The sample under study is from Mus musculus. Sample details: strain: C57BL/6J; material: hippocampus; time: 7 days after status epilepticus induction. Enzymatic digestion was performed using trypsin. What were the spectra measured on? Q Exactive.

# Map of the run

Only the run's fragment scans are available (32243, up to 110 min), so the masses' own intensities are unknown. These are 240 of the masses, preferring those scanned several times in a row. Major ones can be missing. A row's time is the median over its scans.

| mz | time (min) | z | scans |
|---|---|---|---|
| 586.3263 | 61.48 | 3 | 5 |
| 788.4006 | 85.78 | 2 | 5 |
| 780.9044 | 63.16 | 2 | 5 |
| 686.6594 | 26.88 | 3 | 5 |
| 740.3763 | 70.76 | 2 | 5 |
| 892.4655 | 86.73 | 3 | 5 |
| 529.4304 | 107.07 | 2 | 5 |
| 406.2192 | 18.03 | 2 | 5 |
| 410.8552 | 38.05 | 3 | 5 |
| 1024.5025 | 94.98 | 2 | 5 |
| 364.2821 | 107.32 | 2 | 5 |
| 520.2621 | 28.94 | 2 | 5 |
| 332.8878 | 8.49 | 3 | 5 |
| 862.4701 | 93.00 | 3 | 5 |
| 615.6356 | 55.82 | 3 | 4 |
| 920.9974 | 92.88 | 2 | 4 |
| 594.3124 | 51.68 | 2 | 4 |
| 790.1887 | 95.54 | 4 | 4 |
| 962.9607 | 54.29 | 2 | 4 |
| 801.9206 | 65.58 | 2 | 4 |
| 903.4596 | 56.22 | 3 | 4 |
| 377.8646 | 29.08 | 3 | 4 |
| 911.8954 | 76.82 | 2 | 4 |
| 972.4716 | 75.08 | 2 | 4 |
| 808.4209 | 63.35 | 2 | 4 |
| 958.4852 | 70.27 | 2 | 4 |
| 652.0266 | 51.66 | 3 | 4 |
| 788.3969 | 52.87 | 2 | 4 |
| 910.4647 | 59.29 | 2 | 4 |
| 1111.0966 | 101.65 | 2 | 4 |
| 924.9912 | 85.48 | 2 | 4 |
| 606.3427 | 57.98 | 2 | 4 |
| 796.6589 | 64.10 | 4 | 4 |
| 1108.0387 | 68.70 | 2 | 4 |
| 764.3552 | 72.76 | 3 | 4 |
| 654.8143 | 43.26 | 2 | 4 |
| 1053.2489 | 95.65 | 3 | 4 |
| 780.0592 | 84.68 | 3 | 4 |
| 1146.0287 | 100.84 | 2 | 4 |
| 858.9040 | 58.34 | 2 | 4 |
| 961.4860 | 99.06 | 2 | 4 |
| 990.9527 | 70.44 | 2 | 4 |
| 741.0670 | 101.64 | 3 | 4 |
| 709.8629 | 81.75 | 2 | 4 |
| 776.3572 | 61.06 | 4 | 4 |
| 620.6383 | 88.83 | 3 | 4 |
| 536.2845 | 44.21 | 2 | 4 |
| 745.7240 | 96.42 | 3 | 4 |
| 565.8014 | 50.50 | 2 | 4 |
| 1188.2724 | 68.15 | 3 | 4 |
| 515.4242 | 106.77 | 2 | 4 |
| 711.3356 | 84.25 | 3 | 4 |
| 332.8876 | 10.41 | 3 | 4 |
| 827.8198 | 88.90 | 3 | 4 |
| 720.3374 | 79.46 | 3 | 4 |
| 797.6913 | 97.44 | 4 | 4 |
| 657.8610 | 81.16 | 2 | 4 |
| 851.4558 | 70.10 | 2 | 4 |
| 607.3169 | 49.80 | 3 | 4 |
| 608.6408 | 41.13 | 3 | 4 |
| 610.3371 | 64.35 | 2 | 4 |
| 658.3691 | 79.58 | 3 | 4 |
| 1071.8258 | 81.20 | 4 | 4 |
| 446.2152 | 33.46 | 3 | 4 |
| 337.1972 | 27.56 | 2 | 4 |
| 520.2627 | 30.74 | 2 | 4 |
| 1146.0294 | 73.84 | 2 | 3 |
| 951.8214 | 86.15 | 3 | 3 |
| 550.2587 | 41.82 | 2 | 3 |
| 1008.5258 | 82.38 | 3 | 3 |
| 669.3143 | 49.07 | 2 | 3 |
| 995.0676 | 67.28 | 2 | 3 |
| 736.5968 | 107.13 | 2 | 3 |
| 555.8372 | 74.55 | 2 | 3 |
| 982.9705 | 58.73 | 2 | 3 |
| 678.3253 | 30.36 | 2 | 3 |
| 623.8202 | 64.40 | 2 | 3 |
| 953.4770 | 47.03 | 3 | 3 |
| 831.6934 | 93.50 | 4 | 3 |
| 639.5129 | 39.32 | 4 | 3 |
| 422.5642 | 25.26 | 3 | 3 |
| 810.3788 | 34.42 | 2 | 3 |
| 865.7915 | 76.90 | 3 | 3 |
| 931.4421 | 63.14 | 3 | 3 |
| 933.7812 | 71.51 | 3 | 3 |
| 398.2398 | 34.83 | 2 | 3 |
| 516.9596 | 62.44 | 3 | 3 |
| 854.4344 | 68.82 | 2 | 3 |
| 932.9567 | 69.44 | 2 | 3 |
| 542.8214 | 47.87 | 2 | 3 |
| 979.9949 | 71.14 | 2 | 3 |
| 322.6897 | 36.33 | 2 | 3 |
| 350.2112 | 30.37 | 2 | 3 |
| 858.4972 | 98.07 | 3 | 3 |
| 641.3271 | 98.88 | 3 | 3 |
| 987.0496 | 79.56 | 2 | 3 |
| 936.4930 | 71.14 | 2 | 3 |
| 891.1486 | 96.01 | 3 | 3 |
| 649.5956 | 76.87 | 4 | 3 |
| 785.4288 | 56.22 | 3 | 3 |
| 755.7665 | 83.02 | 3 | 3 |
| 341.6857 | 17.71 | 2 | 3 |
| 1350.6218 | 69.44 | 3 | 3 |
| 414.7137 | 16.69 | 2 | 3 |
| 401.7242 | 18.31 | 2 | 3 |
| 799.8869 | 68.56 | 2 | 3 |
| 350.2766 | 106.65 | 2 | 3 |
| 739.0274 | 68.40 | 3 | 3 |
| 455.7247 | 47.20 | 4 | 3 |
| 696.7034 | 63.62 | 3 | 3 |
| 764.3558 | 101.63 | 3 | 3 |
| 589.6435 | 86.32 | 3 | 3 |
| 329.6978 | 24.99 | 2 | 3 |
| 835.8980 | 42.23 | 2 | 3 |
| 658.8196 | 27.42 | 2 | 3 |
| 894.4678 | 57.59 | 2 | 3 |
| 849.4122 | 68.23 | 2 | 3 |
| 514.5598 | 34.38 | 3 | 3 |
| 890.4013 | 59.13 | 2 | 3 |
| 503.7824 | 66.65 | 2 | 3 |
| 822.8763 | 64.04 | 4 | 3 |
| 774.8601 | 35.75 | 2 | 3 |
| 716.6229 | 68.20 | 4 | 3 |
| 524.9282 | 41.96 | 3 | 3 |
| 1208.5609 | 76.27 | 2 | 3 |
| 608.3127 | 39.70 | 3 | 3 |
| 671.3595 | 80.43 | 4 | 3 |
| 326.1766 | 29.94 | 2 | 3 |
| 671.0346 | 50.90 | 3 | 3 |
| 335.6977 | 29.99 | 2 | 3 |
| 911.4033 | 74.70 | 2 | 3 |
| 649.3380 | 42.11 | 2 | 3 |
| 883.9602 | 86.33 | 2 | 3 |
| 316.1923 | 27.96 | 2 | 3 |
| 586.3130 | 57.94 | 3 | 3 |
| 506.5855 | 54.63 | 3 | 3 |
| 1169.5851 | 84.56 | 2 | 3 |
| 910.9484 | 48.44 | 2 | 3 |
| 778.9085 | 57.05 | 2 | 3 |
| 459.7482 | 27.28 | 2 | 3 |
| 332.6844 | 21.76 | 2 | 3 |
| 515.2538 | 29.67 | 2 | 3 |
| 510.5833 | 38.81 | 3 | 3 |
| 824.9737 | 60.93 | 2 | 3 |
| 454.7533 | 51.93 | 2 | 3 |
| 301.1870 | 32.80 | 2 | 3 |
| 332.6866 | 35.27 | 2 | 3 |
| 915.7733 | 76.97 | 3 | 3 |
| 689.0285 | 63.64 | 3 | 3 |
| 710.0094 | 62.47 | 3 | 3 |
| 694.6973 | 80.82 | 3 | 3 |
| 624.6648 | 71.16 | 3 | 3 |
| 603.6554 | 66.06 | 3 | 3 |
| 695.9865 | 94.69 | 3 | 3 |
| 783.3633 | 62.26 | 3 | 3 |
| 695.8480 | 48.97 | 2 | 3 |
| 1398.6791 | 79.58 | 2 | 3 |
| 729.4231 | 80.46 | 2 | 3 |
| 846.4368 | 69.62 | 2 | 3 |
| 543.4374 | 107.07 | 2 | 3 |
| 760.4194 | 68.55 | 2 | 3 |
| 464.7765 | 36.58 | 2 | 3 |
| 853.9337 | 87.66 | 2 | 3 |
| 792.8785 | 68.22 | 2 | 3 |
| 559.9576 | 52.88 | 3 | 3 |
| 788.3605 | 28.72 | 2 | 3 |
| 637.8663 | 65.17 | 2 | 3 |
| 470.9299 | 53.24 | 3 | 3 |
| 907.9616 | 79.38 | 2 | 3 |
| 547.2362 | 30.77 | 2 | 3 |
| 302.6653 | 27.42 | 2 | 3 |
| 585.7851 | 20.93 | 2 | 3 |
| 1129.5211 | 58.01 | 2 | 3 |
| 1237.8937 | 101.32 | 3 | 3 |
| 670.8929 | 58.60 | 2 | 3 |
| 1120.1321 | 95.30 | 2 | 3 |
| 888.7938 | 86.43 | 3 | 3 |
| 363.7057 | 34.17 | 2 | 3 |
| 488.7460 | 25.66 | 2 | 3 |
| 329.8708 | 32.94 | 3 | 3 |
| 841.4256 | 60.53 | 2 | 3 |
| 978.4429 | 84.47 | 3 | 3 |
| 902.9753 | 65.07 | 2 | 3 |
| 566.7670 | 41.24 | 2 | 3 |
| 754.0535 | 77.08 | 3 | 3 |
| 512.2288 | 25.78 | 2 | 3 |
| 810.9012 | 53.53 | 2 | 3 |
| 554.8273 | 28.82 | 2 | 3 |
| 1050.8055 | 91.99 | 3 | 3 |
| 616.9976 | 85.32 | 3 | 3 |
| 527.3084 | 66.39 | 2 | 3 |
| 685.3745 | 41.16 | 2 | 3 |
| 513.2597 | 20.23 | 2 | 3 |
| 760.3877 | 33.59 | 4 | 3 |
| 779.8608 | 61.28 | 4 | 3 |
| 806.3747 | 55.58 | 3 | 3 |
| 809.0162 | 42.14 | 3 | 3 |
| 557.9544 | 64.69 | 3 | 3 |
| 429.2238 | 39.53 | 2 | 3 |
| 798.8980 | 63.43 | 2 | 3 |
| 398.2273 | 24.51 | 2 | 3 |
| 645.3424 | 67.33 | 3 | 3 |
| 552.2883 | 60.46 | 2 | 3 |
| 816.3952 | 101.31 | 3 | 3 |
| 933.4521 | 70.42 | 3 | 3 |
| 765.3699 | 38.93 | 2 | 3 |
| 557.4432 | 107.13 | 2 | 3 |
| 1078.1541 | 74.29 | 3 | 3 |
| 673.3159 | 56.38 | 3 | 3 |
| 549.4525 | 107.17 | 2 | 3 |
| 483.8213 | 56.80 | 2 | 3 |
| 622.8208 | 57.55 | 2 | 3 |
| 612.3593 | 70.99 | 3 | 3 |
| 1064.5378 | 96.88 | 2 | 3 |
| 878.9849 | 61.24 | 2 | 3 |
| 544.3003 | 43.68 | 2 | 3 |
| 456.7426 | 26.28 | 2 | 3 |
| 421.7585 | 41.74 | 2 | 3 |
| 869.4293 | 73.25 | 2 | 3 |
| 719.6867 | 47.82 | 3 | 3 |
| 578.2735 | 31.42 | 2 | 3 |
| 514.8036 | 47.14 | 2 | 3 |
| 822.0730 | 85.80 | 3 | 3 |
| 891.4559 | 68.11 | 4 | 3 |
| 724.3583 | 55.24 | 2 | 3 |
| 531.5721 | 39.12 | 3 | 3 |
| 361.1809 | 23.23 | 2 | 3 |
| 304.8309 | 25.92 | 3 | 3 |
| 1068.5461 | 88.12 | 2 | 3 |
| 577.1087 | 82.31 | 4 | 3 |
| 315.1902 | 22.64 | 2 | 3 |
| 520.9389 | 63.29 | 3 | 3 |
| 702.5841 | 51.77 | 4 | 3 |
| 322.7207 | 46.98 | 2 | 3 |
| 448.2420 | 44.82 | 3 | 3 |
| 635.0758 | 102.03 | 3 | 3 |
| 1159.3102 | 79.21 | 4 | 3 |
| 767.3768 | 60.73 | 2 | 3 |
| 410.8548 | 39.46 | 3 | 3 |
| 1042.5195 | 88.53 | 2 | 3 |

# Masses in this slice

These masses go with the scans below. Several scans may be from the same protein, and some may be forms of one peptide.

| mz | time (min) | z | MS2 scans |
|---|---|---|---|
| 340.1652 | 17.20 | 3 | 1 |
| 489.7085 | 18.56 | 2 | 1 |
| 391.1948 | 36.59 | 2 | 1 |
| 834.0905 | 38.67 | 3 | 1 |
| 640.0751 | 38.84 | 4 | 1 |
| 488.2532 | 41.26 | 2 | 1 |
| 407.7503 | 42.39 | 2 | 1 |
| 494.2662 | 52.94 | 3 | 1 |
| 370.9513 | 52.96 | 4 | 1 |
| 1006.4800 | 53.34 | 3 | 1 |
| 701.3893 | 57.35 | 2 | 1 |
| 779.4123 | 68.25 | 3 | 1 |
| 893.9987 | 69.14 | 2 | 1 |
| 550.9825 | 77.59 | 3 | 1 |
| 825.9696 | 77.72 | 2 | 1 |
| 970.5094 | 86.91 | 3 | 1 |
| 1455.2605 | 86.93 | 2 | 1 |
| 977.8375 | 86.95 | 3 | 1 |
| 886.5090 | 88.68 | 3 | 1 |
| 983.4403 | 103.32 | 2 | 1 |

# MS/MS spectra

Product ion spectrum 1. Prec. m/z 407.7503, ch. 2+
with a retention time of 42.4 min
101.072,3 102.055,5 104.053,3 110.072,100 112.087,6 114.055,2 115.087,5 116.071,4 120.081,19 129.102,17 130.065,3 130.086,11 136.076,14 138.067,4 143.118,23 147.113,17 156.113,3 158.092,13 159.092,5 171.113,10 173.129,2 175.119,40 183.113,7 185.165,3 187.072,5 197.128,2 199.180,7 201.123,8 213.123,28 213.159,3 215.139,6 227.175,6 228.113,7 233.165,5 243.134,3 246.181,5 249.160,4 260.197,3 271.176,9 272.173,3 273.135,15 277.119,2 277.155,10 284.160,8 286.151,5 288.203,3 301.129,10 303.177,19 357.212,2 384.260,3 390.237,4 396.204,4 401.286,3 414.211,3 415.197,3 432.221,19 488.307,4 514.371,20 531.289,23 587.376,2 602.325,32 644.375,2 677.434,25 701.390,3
Identified fragments: 175.119 -> y1 +R | 288.203 -> y2 +L | 401.286 -> y3 +L | 286.151 -> b2 +RE | 414.211 -> b4 +AG | 158.092 -> y1-17 | 271.176 -> y2-17 | 384.260 -> y3-17 | 102.055 -> Imm-E | 112.087 -> Imm-R-17
Proposed peptide: REAGLLR - 0.90
Protein: Insulin receptor-related protein (Insrr, Q9WTL4)

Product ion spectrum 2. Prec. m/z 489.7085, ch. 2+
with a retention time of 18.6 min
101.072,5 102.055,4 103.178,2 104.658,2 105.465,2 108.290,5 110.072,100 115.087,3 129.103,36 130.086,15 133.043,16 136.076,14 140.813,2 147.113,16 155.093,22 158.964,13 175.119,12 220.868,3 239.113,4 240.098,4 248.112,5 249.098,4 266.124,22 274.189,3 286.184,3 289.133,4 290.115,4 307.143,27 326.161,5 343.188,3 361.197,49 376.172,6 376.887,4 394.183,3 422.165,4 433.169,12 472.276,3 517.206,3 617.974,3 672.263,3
Identified fragments: 147.113 -> y1 +K | 307.143 -> y2 +C(cam) | 422.165 -> y3 +D | 266.124 -> b2 +HQ | 394.183 -> b3 +Q | 672.263 -> b5 +YD | 129.103 -> y1-18 | 130.086 -> y1-17 | 289.133 -> y2-18 | 290.115 -> y2-17 | 248.112 -> b2-18 | 249.098 -> b2-17 | 376.172 -> b3-18 | 101.072 -> Imm-Q | 110.072 -> Imm-H | 133.043 -> Imm-C(cam) | 136.076 -> Imm-Y
Proposed peptide: HQQYDC(cam)K - 0.99
Protein: Active breakpoint cluster region-related protein (Abr, Q5SSL4)

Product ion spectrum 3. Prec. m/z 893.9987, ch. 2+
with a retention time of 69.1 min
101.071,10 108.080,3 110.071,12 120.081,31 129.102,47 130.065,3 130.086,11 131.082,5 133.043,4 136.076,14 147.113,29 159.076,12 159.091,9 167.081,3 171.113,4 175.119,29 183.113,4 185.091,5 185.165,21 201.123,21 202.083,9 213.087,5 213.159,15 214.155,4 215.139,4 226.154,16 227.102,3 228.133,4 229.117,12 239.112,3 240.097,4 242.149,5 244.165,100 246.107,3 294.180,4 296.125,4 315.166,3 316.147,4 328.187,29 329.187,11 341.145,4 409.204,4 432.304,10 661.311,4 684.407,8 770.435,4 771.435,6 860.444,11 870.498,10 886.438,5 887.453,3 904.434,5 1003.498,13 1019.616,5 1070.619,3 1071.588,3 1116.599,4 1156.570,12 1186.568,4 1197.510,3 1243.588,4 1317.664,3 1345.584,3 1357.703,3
Identified fragments: 147.113 -> y1 +K | 244.165 -> y2 +P | 771.435 -> y14^2 | 159.076 -> b2 +SA | 246.107 -> b3 +S | 661.311 -> b7 | 904.434 -> b9 +KD | 1003.498 -> b10 +V | 1116.599 -> b11 +L | 1317.664 -> b13 +SN | 129.102 -> y1-18 | 130.086 -> y1-17 | 226.154 -> y2-18 | 131.082 -> a2 | 315.166 -> internal-LSN | 328.187 -> internal-DVL
Proposed peptide: SASSTNLKDVLSNLIPK - 0.99
Protein: Citrate synthase, mitochondrial (Cs, Q9CZU6)

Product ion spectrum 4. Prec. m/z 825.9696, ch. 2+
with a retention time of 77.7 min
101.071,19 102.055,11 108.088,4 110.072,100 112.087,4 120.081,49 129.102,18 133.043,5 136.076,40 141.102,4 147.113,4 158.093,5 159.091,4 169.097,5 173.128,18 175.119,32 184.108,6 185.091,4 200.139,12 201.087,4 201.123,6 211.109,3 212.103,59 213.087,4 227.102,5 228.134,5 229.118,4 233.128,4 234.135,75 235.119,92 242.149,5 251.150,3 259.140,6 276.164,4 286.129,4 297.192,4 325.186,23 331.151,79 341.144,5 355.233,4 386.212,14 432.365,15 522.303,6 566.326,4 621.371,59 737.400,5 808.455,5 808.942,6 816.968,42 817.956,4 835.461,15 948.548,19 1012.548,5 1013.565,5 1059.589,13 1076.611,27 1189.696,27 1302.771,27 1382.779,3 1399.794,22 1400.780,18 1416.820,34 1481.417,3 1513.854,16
Identified fragments: 175.119 -> y1 +R | 276.164 -> y2 +T | 522.303 -> y4 +FV | 621.371 -> y5 +V | 835.461 -> y7 +VD | 948.548 -> y8 +L | 1076.611 -> y9 +Q | 1189.696 -> y10 +L | 1302.771 -> y11 +I | 1416.820 -> y12 +N | 1513.854 -> y13 +P | 235.119 -> b2 +HP | 158.093 -> y1-17 | 259.140 -> y2-17 | 1059.589 -> y9-17 | 1399.794 -> y12-17 | 331.151 -> b3-18 | 1012.548 -> b9-18 | 816.968 -> precursor-18^2 | 173.128 -> internal-VT-28 | 184.108 -> internal-PN-28 | 200.139 -> internal-NI-28 | 201.123 -> internal-VT | 212.103 -> internal-PN | 228.134 -> internal-NI | 242.149 -> internal-LQ | 325.186 -> internal-PNI | 355.233 -> internal-ILQ | 566.326 -> internal-PNILQ | 101.071 -> Imm-Q | 110.072 -> Imm-H | 112.087 -> Imm-R-17 | 120.081 -> Imm-F
Proposed peptide: HPNILQLVDVFVTR - 0.99
Protein: CaM kinase-like vesicle-associated protein (Camkv, Q3UHL1)

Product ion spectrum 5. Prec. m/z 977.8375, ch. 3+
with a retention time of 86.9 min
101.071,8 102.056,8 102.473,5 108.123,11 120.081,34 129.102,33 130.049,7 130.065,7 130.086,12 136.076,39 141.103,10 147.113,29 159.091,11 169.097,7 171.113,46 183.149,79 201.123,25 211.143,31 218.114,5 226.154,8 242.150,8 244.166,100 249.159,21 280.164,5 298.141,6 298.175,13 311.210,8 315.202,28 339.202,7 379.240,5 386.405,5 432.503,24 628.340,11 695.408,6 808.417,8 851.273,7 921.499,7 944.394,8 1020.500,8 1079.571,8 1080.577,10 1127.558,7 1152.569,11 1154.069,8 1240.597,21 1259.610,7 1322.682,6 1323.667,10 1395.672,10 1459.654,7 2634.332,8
Identified fragments: 147.113 -> y1 +K | 244.166 -> y2 +P | 315.202 -> y3 +A | 808.417 -> y8 | 921.499 -> y9 +L | 1079.571 -> y11 +GT | 1322.682 -> y14 +SGV | 1240.597 -> y25^2 | 171.113 -> b2 +LG | 242.150 -> b3 +A | 339.202 -> b4 +P | 1020.500 -> b11 | 1395.672 -> b14 +LFD | 129.102 -> y1-18 | 130.086 -> y1-17 | 226.154 -> y2-18 | 298.175 -> y3-17 | 141.103 -> internal-AP-28 | 169.097 -> internal-AP | 183.149 -> internal-PI-28 | 201.123 -> internal-IS | 211.143 -> internal-PI | 120.081 -> Imm-F | 136.076 -> Imm-Y | 1080.577 -> y11+i
Proposed peptide: LGAPISSGLSDLFDLTSGVGTLSGSYVAPK with a sodium ion in place of a proton (+21.982 Da) (unlocalised) - 0.40
Protein: AP-1 complex subunit beta-1 (Ap1b1, O35643), if the peptide is right

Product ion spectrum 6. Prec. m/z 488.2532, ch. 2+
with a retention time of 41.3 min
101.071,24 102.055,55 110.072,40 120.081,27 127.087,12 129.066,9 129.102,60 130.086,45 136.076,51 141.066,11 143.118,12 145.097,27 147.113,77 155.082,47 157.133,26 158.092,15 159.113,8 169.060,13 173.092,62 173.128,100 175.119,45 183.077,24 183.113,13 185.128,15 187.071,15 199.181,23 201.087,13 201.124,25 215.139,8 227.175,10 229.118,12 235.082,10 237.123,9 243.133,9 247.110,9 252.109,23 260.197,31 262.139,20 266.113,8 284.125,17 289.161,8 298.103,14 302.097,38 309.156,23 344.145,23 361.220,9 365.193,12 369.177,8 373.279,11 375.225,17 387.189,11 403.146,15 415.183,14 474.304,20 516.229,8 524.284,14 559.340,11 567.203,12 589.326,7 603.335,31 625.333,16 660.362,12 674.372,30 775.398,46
Identified fragments: 147.113 -> y1 +K | 260.197 -> y2 +I | 373.279 -> y3 +L | 603.335 -> y5 +DD | 674.372 -> y6 +A | 201.087 -> b2 +EA | 129.102 -> y1-18 | 130.086 -> y1-17 | 183.077 -> b2-18 | 284.125 -> b3-18 | 102.055 -> a1 | 173.092 -> a2 | 302.097 -> internal-ADD | 344.145 -> internal-DDL | 403.146 -> internal-TADD | 415.183 -> internal-ADDL
Proposed peptide: EATADDLIK - 0.90

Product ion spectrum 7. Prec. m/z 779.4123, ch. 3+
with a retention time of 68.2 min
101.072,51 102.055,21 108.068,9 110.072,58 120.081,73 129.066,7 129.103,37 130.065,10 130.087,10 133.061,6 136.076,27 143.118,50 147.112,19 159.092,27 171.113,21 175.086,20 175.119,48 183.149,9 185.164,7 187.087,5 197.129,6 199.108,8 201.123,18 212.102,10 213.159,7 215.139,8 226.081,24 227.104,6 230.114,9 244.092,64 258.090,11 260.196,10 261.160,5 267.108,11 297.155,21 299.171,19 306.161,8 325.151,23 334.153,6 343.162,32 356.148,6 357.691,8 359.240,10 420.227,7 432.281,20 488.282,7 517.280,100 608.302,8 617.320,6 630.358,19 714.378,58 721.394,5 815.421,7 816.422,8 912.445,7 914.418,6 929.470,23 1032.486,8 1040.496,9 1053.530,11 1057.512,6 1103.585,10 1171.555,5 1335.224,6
Identified fragments: 175.119 -> y1 +R | 359.240 -> y3 +IA | 488.282 -> y4 +E | 617.320 -> y5 +E | 714.378 -> y6 +P | 357.691 -> y6^2 | 815.421 -> y7 +T | 929.470 -> y8 +N | 1057.512 -> y9 +Q | 171.113 -> b2 +GI | 299.171 -> b3 +Q | 1053.530 -> b9 | 912.445 -> y8-17 | 1040.496 -> y9-17 | 143.118 -> a2 | 101.072 -> Imm-Q | 102.055 -> Imm-E | 110.072 -> Imm-H | 120.081 -> Imm-F
Proposed peptide: GIQFLVEHELLQNTPEEIAR - 0.99
Protein: Cytohesin-2 (Cyth2, P63034)

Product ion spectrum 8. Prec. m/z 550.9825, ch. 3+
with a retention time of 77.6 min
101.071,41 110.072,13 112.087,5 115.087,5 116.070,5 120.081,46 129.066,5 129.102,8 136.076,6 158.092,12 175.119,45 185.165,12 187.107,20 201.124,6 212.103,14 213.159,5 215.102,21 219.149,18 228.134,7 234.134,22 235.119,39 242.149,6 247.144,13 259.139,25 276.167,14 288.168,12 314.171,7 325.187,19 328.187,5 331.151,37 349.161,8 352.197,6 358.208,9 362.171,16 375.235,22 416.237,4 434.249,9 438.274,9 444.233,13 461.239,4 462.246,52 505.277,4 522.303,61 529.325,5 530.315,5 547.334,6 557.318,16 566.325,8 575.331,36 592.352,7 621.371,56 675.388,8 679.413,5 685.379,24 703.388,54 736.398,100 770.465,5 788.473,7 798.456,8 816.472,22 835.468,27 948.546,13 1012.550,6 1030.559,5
The same neutral mass as scan 4, in a different charge state and at about the same time. Shared peaks include that scan's b2, y1, y2, y4, y5, y7 and y8.
Identified fragments: 175.119 -> y1 +R | 276.167 -> y2 +T | 375.235 -> y3 +V | 522.303 -> y4 +F | 621.371 -> y5 +V | 736.398 -> y6 +D | 835.468 -> y7 +V | 948.546 -> y8 +L | 235.119 -> b2 +HP | 349.161 -> b3 +N | 462.246 -> b4 +I | 575.331 -> b5 +L | 288.168 -> b5^2 | 703.388 -> b6 +Q | 352.197 -> b6^2 | 816.472 -> b7 +L | 1030.559 -> b9 +VD | 158.092 -> y1-17 | 259.139 -> y2-17 | 358.208 -> y3-17 | 505.277 -> y4-17 | 331.151 -> b3-18 | 444.233 -> b4-18 | 557.318 -> b5-18 | 685.379 -> b6-18 | 798.456 -> b7-18 | 1012.550 -> b9-18 | 434.249 -> a4 | 547.334 -> a5 | 675.388 -> a6 | 788.473 -> a7 | 185.165 -> internal-LV-28 | 187.107 -> internal-VD-28 | 201.124 -> internal-VT | 212.103 -> internal-PN | 213.159 -> internal-LV | 215.102 -> internal-VD | 219.149 -> internal-VF-28 | 228.134 -> internal-NI | 242.149 -> internal-LQ | 247.144 -> internal-VF | 314.171 -> internal-VDV | 325.187 -> internal-PNI | 328.187 -> internal-LVD | 362.171 -> internal-DVF | 438.274 -> internal-PNIL | 461.239 -> internal-VDVF | 566.325 -> internal-PNILQ | 679.413 -> internal-PNILQL | 101.071 -> Imm-Q | 110.072 -> Imm-H | 112.087 -> Imm-R-17 | 120.081 -> Imm-F
Proposed peptide: HPNILQLVDVFVTR - 0.99
Protein: CaM kinase-like vesicle-associated protein (Camkv, Q3UHL1)

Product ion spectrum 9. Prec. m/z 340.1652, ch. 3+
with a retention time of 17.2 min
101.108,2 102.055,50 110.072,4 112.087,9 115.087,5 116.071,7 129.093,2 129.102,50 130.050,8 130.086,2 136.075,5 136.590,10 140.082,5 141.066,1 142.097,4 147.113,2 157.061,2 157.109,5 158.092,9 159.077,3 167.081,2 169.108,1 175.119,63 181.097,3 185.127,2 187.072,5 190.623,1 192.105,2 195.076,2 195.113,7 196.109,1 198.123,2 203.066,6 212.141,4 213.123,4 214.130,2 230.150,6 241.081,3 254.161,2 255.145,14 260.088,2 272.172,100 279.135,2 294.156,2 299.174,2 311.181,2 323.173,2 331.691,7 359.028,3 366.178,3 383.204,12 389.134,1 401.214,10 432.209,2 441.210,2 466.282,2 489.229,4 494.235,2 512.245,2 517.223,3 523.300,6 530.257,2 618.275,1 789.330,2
Identified fragments: 175.119 -> y1 +R | 272.172 -> y2 +P | 136.590 -> y2^2 | 401.214 -> y3 +E | 530.257 -> y4 +E | 789.330 -> y7 +SN(deam)G | 230.150 -> b2 +TK | 432.209 -> b4 +SN(deam) | 489.229 -> b5 +G | 618.275 -> b6 +E | 157.109 -> y1-18 | 158.092 -> y1-17 | 254.161 -> y2-18 | 255.145 -> y2-17 | 383.204 -> y3-18 | 192.105 -> y3-18^2 | 512.245 -> y4-18 | 212.141 -> b2-18 | 213.123 -> b2-17 | 299.174 -> b3-18 | 159.077 -> internal-GE-28 | 187.072 -> internal-GE | 203.066 -> internal-SN(deam) | 260.088 -> internal-SN(deam)G | 101.108 -> Imm-K | 102.055 -> Imm-E | 112.087 -> Imm-R-17
Proposed peptide: TKSN(deam)GEEPR - 0.98
Protein: Excitatory amino acid transporter 1 (Slc1a3, P56564)

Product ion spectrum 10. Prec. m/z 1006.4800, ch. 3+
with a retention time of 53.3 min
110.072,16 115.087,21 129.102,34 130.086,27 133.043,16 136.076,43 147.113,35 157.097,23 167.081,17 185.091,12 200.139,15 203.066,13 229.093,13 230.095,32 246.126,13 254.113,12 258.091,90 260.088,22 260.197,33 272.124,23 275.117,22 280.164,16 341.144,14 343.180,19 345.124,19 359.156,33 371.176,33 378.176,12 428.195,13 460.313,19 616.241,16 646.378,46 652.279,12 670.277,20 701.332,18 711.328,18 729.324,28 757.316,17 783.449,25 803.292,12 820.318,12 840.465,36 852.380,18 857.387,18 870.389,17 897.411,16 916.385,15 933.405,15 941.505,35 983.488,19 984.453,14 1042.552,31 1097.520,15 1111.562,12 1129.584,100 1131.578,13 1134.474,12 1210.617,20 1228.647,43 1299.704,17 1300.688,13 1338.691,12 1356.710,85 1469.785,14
Identified fragments: 147.113 -> y1 +K | 260.197 -> y2 +L | 460.313 -> y4 +SI | 646.378 -> y6 +GE | 840.465 -> y8 +GH | 941.505 -> y9 +T | 1042.552 -> y10 +T | 1129.584 -> y11 +S | 1228.647 -> y12 +V | 1356.710 -> y14 +GA | 1469.785 -> y15 +L | 157.097 -> b2 +VG | 272.124 -> b3 +D | 359.156 -> b4 +S | 616.241 -> b6 +PC(cam) | 729.324 -> b7 +I | 857.387 -> b9 +GA | 130.086 -> y1-17 | 1338.691 -> y14-18 | 254.113 -> b3-18 | 341.144 -> b4-18 | 129.102 -> a2 | 701.332 -> a7 | 167.081 -> internal-SP-18 | 185.091 -> internal-SP | 203.066 -> internal-DS | 229.093 -> internal-NN | 230.095 -> internal-PC(cam)-28 | 258.091 -> internal-PC(cam) | 260.088 -> internal-GDS | 345.124 -> internal-SPC(cam) | 371.176 -> internal-PC(cam)I | 428.195 -> internal-PC(cam)IG | 110.072 -> Imm-H | 133.043 -> Imm-C(cam) | 136.076 -> Imm-Y
Proposed peptide: VGDSPC(cam)IGAGGYADNNLGAVSTTGHGESILK - 0.99
Protein: Isoaspartyl peptidase/L-asparaginase (Asrgl1, Q8C0M9)

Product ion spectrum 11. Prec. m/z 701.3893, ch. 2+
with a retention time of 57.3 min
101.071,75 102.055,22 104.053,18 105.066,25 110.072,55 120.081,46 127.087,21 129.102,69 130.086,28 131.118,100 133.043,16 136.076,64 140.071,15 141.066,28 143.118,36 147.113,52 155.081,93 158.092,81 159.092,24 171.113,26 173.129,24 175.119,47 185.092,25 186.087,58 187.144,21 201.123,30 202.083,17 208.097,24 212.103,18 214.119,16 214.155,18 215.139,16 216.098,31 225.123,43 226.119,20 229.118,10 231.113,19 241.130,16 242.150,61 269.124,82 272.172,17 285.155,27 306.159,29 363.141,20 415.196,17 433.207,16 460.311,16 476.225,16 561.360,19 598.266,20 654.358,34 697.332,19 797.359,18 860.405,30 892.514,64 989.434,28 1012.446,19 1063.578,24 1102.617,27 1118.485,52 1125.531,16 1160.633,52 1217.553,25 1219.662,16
Identified fragments: 147.113 -> y1 +K | 460.311 -> y4 +LSL | 561.360 -> y5 +T | 892.514 -> y8 +PSF | 1063.578 -> y10 +GN | 1160.633 -> y11 +P | 242.150 -> b2 +IQ | 129.102 -> y1-18 | 130.086 -> y1-17 | 225.123 -> b2-17 | 214.155 -> a2 | 101.071 -> Imm-Q | 120.081 -> Imm-F
Proposed peptide: IQPGNPSFTLSLK - 0.99
Protein: AP-1 complex subunit beta-1 (Ap1b1, O35643)
Apparently also in the isolation window: NAVEEYVYEMR, 2+, precursor 701.82. Ions: 175.119 -> y1 | 186.087 -> b2 | 285.155 -> b3 | 306.159 -> y2 | 598.266 -> y4 | 697.332 -> y5 | 989.434 -> y7 | 1118.485 -> y8 | 1217.553 -> y9

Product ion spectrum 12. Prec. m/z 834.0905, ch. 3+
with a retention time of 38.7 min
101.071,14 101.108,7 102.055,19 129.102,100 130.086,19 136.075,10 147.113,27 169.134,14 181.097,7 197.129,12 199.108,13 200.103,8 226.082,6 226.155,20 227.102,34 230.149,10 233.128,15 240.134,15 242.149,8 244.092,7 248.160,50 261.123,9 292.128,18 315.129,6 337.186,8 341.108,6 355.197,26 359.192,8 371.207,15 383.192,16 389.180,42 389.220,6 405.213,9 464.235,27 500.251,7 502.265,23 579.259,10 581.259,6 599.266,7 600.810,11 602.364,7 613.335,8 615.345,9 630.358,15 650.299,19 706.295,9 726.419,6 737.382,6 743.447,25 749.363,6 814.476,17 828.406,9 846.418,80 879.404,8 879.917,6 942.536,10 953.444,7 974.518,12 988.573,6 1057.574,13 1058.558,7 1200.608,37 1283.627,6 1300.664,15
Identified fragments: 147.113 -> y1 +K | 248.160 -> y2 +T | 464.235 -> y4 +SE | 579.259 -> y5 +D | 650.299 -> y6 +A | 749.363 -> y7 +V | 846.418 -> y8 +P | 974.518 -> y9 +K | 1200.608 -> y11 +PE | 600.810 -> y11^2 | 879.404 -> y16^2 | 226.155 -> b2 +KP | 389.220 -> b3 +Y | 630.358 -> b5 +QL | 743.447 -> b6 +I | 814.476 -> b7 +A | 942.536 -> b8 +Q | 1057.574 -> b9 +D | 1300.664 -> b11 +NE | 129.102 -> y1-18 | 130.086 -> y1-17 | 230.149 -> y2-18 | 359.192 -> y3-18 | 371.207 -> b3-18 | 500.251 -> b4-17 | 613.335 -> b5-17 | 726.419 -> b6-17 | 1283.627 -> b11-17 | 101.108 -> a1 | 602.364 -> a5 | 828.406 -> precursor-17^3 | 169.134 -> internal-PV-28 | 197.129 -> internal-PV | 199.108 -> internal-EP-28 | 200.103 -> internal-AQ | 227.102 -> internal-EP | 233.128 -> internal-PY-28 | 242.149 -> internal-QL | 244.092 -> internal-QD | 261.123 -> internal-PY | 292.128 -> internal-YQ | 315.129 -> internal-AQD | 337.186 -> internal-PEK-18 | 355.197 -> internal-PEK | 383.192 -> internal-PVAD | 389.180 -> internal-PYQ | 405.213 -> internal-YQL | 502.265 -> internal-PYQL | 599.266 -> internal-PVADSE | 101.071 -> Imm-Q | 102.055 -> Imm-E | 136.075 -> Imm-Y
Proposed peptide: KPYQLIAQDNEPEKPVADSETK - 0.99
Protein: Excitatory amino acid transporter 1 (Slc1a3, P56564)

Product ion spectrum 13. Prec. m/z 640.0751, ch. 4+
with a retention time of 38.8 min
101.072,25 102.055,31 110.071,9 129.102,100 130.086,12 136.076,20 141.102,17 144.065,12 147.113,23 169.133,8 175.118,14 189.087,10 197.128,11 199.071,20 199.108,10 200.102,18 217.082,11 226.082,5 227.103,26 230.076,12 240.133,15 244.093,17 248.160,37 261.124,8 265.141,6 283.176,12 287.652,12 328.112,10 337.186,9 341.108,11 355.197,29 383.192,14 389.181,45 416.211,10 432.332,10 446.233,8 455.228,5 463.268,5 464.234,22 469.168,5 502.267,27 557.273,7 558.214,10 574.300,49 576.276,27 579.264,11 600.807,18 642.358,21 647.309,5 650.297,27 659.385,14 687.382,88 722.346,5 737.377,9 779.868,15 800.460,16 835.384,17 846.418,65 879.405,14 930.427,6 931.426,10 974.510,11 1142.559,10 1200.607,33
Relative to scan 12, this peptide measures about 57.02 Da heavier. Shared peaks include that scan's y4, y5, y6, y8, y9, y11, y11^2 and y16^2. Moved by the same mass: that scan's b2 to 283.176, b3 to 446.233, b5 to 687.382, b6 to 800.460.
Identified fragments: 147.113 -> y1 +K | 248.160 -> y2 +T | 464.234 -> y4 +SE | 579.264 -> y5 +D | 650.297 -> y6 +A | 846.418 -> y8 +PV | 974.510 -> y9 +K | 1200.607 -> y11 +PE | 600.807 -> y11^2 | 722.346 -> y13^2 +NE | 779.868 -> y14^2 +D | 879.405 -> y16^2 +AQ | 283.176 -> b2 +(cam)-KP | 446.233 -> b3 +Y | 574.300 -> b4 +Q | 287.652 -> b4^2 | 687.382 -> b5 +L | 800.460 -> b6 +I | 129.102 -> y1-18 | 130.086 -> y1-17 | 835.384 -> y15-17^2 | 557.273 -> b4-17 | 659.385 -> a5 | 169.133 -> internal-PV-28 | 189.087 -> internal-SE-28 | 197.128 -> internal-PV | 199.071 -> internal-SE-18 | 199.108 -> internal-EP-28 | 200.102 -> internal-AQ | 217.082 -> internal-SE | 227.103 -> internal-EP | 230.076 -> internal-DN | 244.093 -> internal-QD | 261.124 -> internal-PY | 337.186 -> internal-PEK-18 | 355.197 -> internal-PEK | 383.192 -> internal-PVAD | 389.181 -> internal-PYQ | 502.267 -> internal-PYQL | 101.072 -> Imm-Q | 102.055 -> Imm-E | 136.076 -> Imm-Y
Proposed peptide: (cam)-KPYQLIAQDNEPEKPVADSETK - 0.70
Protein: Excitatory amino acid transporter 1 (Slc1a3, P56564), if the peptide is right

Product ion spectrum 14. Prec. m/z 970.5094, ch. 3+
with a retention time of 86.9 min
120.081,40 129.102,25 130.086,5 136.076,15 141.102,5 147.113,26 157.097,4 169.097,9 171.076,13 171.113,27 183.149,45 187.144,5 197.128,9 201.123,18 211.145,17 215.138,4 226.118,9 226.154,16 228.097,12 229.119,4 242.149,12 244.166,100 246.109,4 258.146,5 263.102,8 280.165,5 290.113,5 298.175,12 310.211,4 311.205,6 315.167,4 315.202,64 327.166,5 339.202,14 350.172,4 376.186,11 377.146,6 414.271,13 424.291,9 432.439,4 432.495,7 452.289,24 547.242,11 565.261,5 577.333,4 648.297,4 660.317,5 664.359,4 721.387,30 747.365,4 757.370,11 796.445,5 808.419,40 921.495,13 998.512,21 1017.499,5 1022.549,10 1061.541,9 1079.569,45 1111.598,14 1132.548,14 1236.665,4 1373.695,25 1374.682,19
Identified fragments: 147.113 -> y1 +K | 244.166 -> y2 +P | 315.202 -> y3 +A | 414.271 -> y4 +V | 577.333 -> y5 +Y | 664.359 -> y6 +S | 721.387 -> y7 +G | 808.419 -> y8 +S | 921.495 -> y9 +L | 1022.549 -> y10 +T | 1079.569 -> y11 +G | 171.113 -> b2 +LG | 242.149 -> b3 +A | 339.202 -> b4 +P | 452.289 -> b5 +I | 998.512 -> b11 | 1111.598 -> b12 +L | 1373.695 -> b14 +FD | 129.102 -> y1-18 | 130.086 -> y1-17 | 226.154 -> y2-18 | 298.175 -> y3-17 | 311.205 -> a4 | 424.291 -> a5 | 141.102 -> internal-AP-28 | 157.097 -> internal-GV | 169.097 -> internal-AP | 183.149 -> internal-PI-28 | 187.144 -> internal-LT-28 | 197.128 -> internal-LT-18 | 201.123 -> internal-IS | 211.145 -> internal-PI | 215.138 -> internal-LT | 226.118 -> internal-GAP | 228.097 -> internal-TSG-18 | 229.119 -> internal-DL | 246.109 -> internal-TSG | 258.146 -> internal-SGL | 263.102 -> internal-FD | 315.167 -> internal-GVGT | 350.172 -> internal-SYV | 376.186 -> internal-DLF | 120.081 -> Imm-F | 136.076 -> Imm-Y
Proposed peptide: LGAPISSGLSDLFDLTSGVGTLSGSYVAPK - 0.99
Protein: AP-1 complex subunit beta-1 (Ap1b1, O35643)

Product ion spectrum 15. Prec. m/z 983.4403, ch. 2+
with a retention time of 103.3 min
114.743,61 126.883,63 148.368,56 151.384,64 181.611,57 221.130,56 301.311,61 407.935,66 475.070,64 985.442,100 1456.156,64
Identified fragments: 985.442 -> b7
Proposed peptide: YWELTYEDC(cam)M(ox)DLLAK - 0.60
Protein: a variant or close relative of Citrate synthase, mitochondrial (Cs, Q9CZU6), if the peptide is right

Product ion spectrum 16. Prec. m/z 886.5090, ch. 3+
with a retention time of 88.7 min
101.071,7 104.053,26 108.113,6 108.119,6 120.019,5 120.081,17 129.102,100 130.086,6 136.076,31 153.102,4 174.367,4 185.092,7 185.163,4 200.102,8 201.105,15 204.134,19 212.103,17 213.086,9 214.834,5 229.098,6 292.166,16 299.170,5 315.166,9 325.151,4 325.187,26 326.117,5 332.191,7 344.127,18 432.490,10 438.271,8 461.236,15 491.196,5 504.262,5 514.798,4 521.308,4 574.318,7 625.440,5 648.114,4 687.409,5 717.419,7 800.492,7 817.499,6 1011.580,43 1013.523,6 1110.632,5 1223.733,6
Identified fragments: 204.134 -> y2 +GK | 332.191 -> y3 +Q | 461.236 -> y4 +E | 574.318 -> y5 +L | 687.409 -> y6 +L | 800.492 -> y7 +I | 1011.580 -> y9 +PN | 1223.733 -> y11 +IV | 213.086 -> b2 +DP | 344.127 -> b3 +M | 491.196 -> b4 +F | 129.102 -> y1-18 | 130.086 -> y1-17 | 315.166 -> y3-17 | 326.117 -> b3-18 | 185.092 -> a2 | 200.102 -> internal-AQ | 201.105 -> internal-PM-28 | 212.103 -> internal-PN | 229.098 -> internal-PM | 292.166 -> internal-YK | 299.170 -> internal-VAQ | 325.187 -> internal-PNI | 438.271 -> internal-PNIL | 504.262 -> internal-PMFK | 101.071 -> Imm-Q | 104.053 -> Imm-M | 120.081 -> Imm-F | 136.076 -> Imm-Y
Proposed peptide: DPMFKLVAQLYKIVPNILLEQGK - 0.99
Protein: Citrate synthase, mitochondrial (Cs, Q9CZU6)

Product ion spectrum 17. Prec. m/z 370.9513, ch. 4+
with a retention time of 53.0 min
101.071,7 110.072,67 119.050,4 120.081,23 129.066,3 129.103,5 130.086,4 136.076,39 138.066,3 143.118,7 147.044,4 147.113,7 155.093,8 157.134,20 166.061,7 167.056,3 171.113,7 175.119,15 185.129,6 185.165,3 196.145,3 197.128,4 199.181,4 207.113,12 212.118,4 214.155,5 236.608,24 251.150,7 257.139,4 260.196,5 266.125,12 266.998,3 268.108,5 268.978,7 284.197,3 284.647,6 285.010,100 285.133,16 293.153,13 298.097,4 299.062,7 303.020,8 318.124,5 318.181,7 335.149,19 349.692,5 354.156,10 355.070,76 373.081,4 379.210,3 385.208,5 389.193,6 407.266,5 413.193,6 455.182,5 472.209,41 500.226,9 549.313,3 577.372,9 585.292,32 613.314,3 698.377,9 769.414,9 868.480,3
Identified fragments: 175.119 -> y1 +R | 335.149 -> y2 +C(cam) | 472.209 -> y3 +H | 236.608 -> y3^2 | 585.292 -> y4 +L | 293.153 -> y4^2 | 698.377 -> y5 +L | 349.692 -> y5^2 | 769.414 -> y6 +A | 385.208 -> y6^2 | 868.480 -> y7 +V | 500.226 -> b4 | 613.314 -> b5 +L | 318.124 -> y2-17 | 455.182 -> y3-17 | 354.156 -> b3-18 | 207.113 -> a2 | 143.118 -> internal-VA-28 | 157.134 -> internal-AL-28 | 171.113 -> internal-VA | 185.129 -> internal-AL | 251.150 -> internal-LH | 257.139 -> internal-FH-28 | 266.125 -> internal-HQ | 284.197 -> internal-LVA | 285.133 -> internal-FH | 298.097 -> internal-HC(cam) | 379.210 -> internal-HQL | 413.193 -> internal-FHQ | 101.071 -> Imm-Q | 110.072 -> Imm-H | 120.081 -> Imm-F
Proposed peptide: SFHQLVALLHC(cam)R - 0.99
Protein: Protein tweety homolog 1 (Ttyh1, Q9D3A9)

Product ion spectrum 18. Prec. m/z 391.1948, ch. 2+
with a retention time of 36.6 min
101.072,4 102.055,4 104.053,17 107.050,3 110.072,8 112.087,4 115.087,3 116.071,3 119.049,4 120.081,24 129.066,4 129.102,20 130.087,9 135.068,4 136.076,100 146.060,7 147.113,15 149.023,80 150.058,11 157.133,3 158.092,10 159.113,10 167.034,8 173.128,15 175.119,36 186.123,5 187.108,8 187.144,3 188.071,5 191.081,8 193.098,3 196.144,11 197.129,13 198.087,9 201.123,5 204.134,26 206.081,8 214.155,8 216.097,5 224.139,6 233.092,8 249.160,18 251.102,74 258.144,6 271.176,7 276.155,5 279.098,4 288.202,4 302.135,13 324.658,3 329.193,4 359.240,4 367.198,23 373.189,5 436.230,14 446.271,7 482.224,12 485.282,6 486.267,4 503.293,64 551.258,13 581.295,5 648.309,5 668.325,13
Identified fragments: 175.119 -> y1 +R | 288.202 -> y2 +L | 359.240 -> y3 +A | 446.271 -> y4 +S | 503.293 -> y5 +G | 279.098 -> b2 +DY | 158.092 -> y1-17 | 271.176 -> y2-17 | 485.282 -> y5-18 | 486.267 -> y5-17 | 251.102 -> a2 | 198.087 -> internal-GSA-18 | 216.097 -> internal-GSA | 112.087 -> Imm-R-17 | 136.076 -> Imm-Y
Proposed peptide: DYGSALR - 0.99
Protein: Protein tweety homolog 1 (Ttyh1, Q9D3A9)

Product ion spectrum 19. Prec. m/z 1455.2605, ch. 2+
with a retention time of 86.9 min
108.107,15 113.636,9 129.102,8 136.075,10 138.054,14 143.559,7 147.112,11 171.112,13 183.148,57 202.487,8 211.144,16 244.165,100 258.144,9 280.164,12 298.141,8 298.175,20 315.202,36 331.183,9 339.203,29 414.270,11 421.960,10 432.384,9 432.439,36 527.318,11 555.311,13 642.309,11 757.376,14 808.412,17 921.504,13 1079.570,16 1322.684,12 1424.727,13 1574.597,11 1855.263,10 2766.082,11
Same neutral mass as scan 14, at another charge and at about the same time. Recurring here: scan 14's b4, y1, y2, y3, y4, y8, y9 and y11.
Identified fragments: 147.112 -> y1 +K | 244.165 -> y2 +P | 315.202 -> y3 +A | 414.270 -> y4 +V | 808.412 -> y8 | 921.504 -> y9 +L | 1079.570 -> y11 +GT | 1322.684 -> y14 +SGV | 171.112 -> b2 +LG | 339.203 -> b4 +AP | 129.102 -> y1-18 | 298.175 -> y3-17 | 183.148 -> internal-PI-28 | 211.144 -> internal-PI | 258.144 -> internal-SGL | 555.311 -> internal-PISSGL | 136.075 -> Imm-Y
Proposed peptide: LGAPISSGLSDLFDLTSGVGTLSGSYVAPK - 0.90
Protein: AP-1 complex subunit beta-1 (Ap1b1, O35643)

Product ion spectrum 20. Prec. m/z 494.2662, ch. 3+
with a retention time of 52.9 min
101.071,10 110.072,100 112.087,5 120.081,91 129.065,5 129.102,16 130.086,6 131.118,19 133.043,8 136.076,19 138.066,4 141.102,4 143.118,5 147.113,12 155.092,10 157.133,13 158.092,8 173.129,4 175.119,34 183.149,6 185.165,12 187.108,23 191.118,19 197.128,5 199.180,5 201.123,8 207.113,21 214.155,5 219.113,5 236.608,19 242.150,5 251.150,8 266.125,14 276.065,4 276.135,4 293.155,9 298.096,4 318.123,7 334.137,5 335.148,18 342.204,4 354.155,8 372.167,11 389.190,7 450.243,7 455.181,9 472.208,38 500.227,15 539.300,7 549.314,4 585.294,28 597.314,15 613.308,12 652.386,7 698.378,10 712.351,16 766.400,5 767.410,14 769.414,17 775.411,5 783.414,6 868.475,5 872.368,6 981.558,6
Same neutral mass as scan 17, in a different charge state and at about the same time. Shared peaks include scan 17's y1, y2, y3, y3^2, y4, y5, y6 and y7.
Identified fragments: 175.119 -> y1 +R | 335.148 -> y2 +C(cam) | 472.208 -> y3 +H | 236.608 -> y3^2 | 585.294 -> y4 +L | 698.378 -> y5 +L | 769.414 -> y6 +A | 868.475 -> y7 +V | 981.558 -> y8 +L | 372.167 -> b3 +SFH | 500.227 -> b4 +Q | 613.308 -> b5 +L | 783.414 -> b7 +VA | 158.092 -> y1-17 | 318.123 -> y2-17 | 455.181 -> y3-17 | 354.155 -> b3-18 | 207.113 -> a2 | 214.155 -> internal-QL-28 | 242.150 -> internal-QL | 251.150 -> internal-LH | 266.125 -> internal-HQ | 298.096 -> internal-HC(cam) | 101.071 -> Imm-Q | 110.072 -> Imm-H | 112.087 -> Imm-R-17 | 120.081 -> Imm-F | 133.043 -> Imm-C(cam)
Proposed peptide: SFHQLVALLHC(cam)R - 0.99
Protein: Protein tweety homolog 1 (Ttyh1, Q9D3A9)

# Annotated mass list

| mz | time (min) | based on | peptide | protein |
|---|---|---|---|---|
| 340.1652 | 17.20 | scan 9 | TKSN(deam)GEEPR | Slc1a3 |
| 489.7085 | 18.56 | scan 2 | HQQYDC(cam)K | Abr |
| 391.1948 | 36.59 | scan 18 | DYGSALR | Ttyh1 |
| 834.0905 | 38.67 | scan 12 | KPYQLIAQDNEPEKPVADSETK | Slc1a3 |
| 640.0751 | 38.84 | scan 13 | (cam)-KPYQLIAQDNEPEKPVADSETK (uncertain) | Slc1a3, if the peptide is right |
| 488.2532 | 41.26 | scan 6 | EATADDLIK | - |
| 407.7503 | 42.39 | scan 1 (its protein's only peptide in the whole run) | REAGLLR | Insrr (rests on one peptide) |
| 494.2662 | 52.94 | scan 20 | SFHQLVALLHC(cam)R | Ttyh1 |
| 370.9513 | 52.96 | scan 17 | SFHQLVALLHC(cam)R | Ttyh1 |
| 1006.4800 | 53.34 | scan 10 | VGDSPC(cam)IGAGGYADNNLGAVSTTGHGESILK | Asrgl1 |
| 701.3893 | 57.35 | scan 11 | IQPGNPSFTLSLK | Ap1b1 |
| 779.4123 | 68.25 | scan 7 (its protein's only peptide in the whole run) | GIQFLVEHELLQNTPEEIAR | Cyth2 (rests on one peptide) |
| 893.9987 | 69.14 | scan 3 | SASSTNLKDVLSNLIPK | Cs |
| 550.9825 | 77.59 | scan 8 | HPNILQLVDVFVTR | Camkv |
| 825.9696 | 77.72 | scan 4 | HPNILQLVDVFVTR | Camkv |
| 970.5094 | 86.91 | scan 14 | LGAPISSGLSDLFDLTSGVGTLSGSYVAPK | Ap1b1 |
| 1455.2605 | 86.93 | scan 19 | LGAPISSGLSDLFDLTSGVGTLSGSYVAPK | Ap1b1 |
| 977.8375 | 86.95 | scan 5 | LGAPISSGLSDLFDLTSGVGTLSGSYVAPK + a sodium ion in place of a proton (+21.982 Da) (site open) (only a guess) | Ap1b1, if the peptide is right |
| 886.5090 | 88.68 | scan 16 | DPMFKLVAQLYKIVPNILLEQGK | Cs |
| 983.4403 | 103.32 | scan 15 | YWELTYEDC(cam)M(ox)DLLAK (uncertain) | a variant or close relative of Cs, if the peptide is right |

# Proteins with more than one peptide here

- Scans 3 and 16: 2 peptides of Citrate synthase, mitochondrial (Cs, Q9CZU6). These scans cover residues 27-43 and 371-393 of its 464 residues. Scan 15 may belong here too.
- Scans 9 and 12: 2 peptides of Excitatory amino acid transporter 1 (Slc1a3, P56564). These scans cover residues 2-10 and 521-542 of its 543 residues. Scan 13 may belong here too.
- Scans 11, 14 and 19: 2 peptides of AP-1 complex subunit beta-1 (Ap1b1, O35643). These scans cover residues 688-717 and 911-923 of its 943 residues. Scan 5 may belong here too.
- Scans 17, 18 and 20: 2 peptides of Protein tweety homolog 1 (Ttyh1, Q9D3A9). These scans cover residues 360-371 and 376-382 of its 450 residues.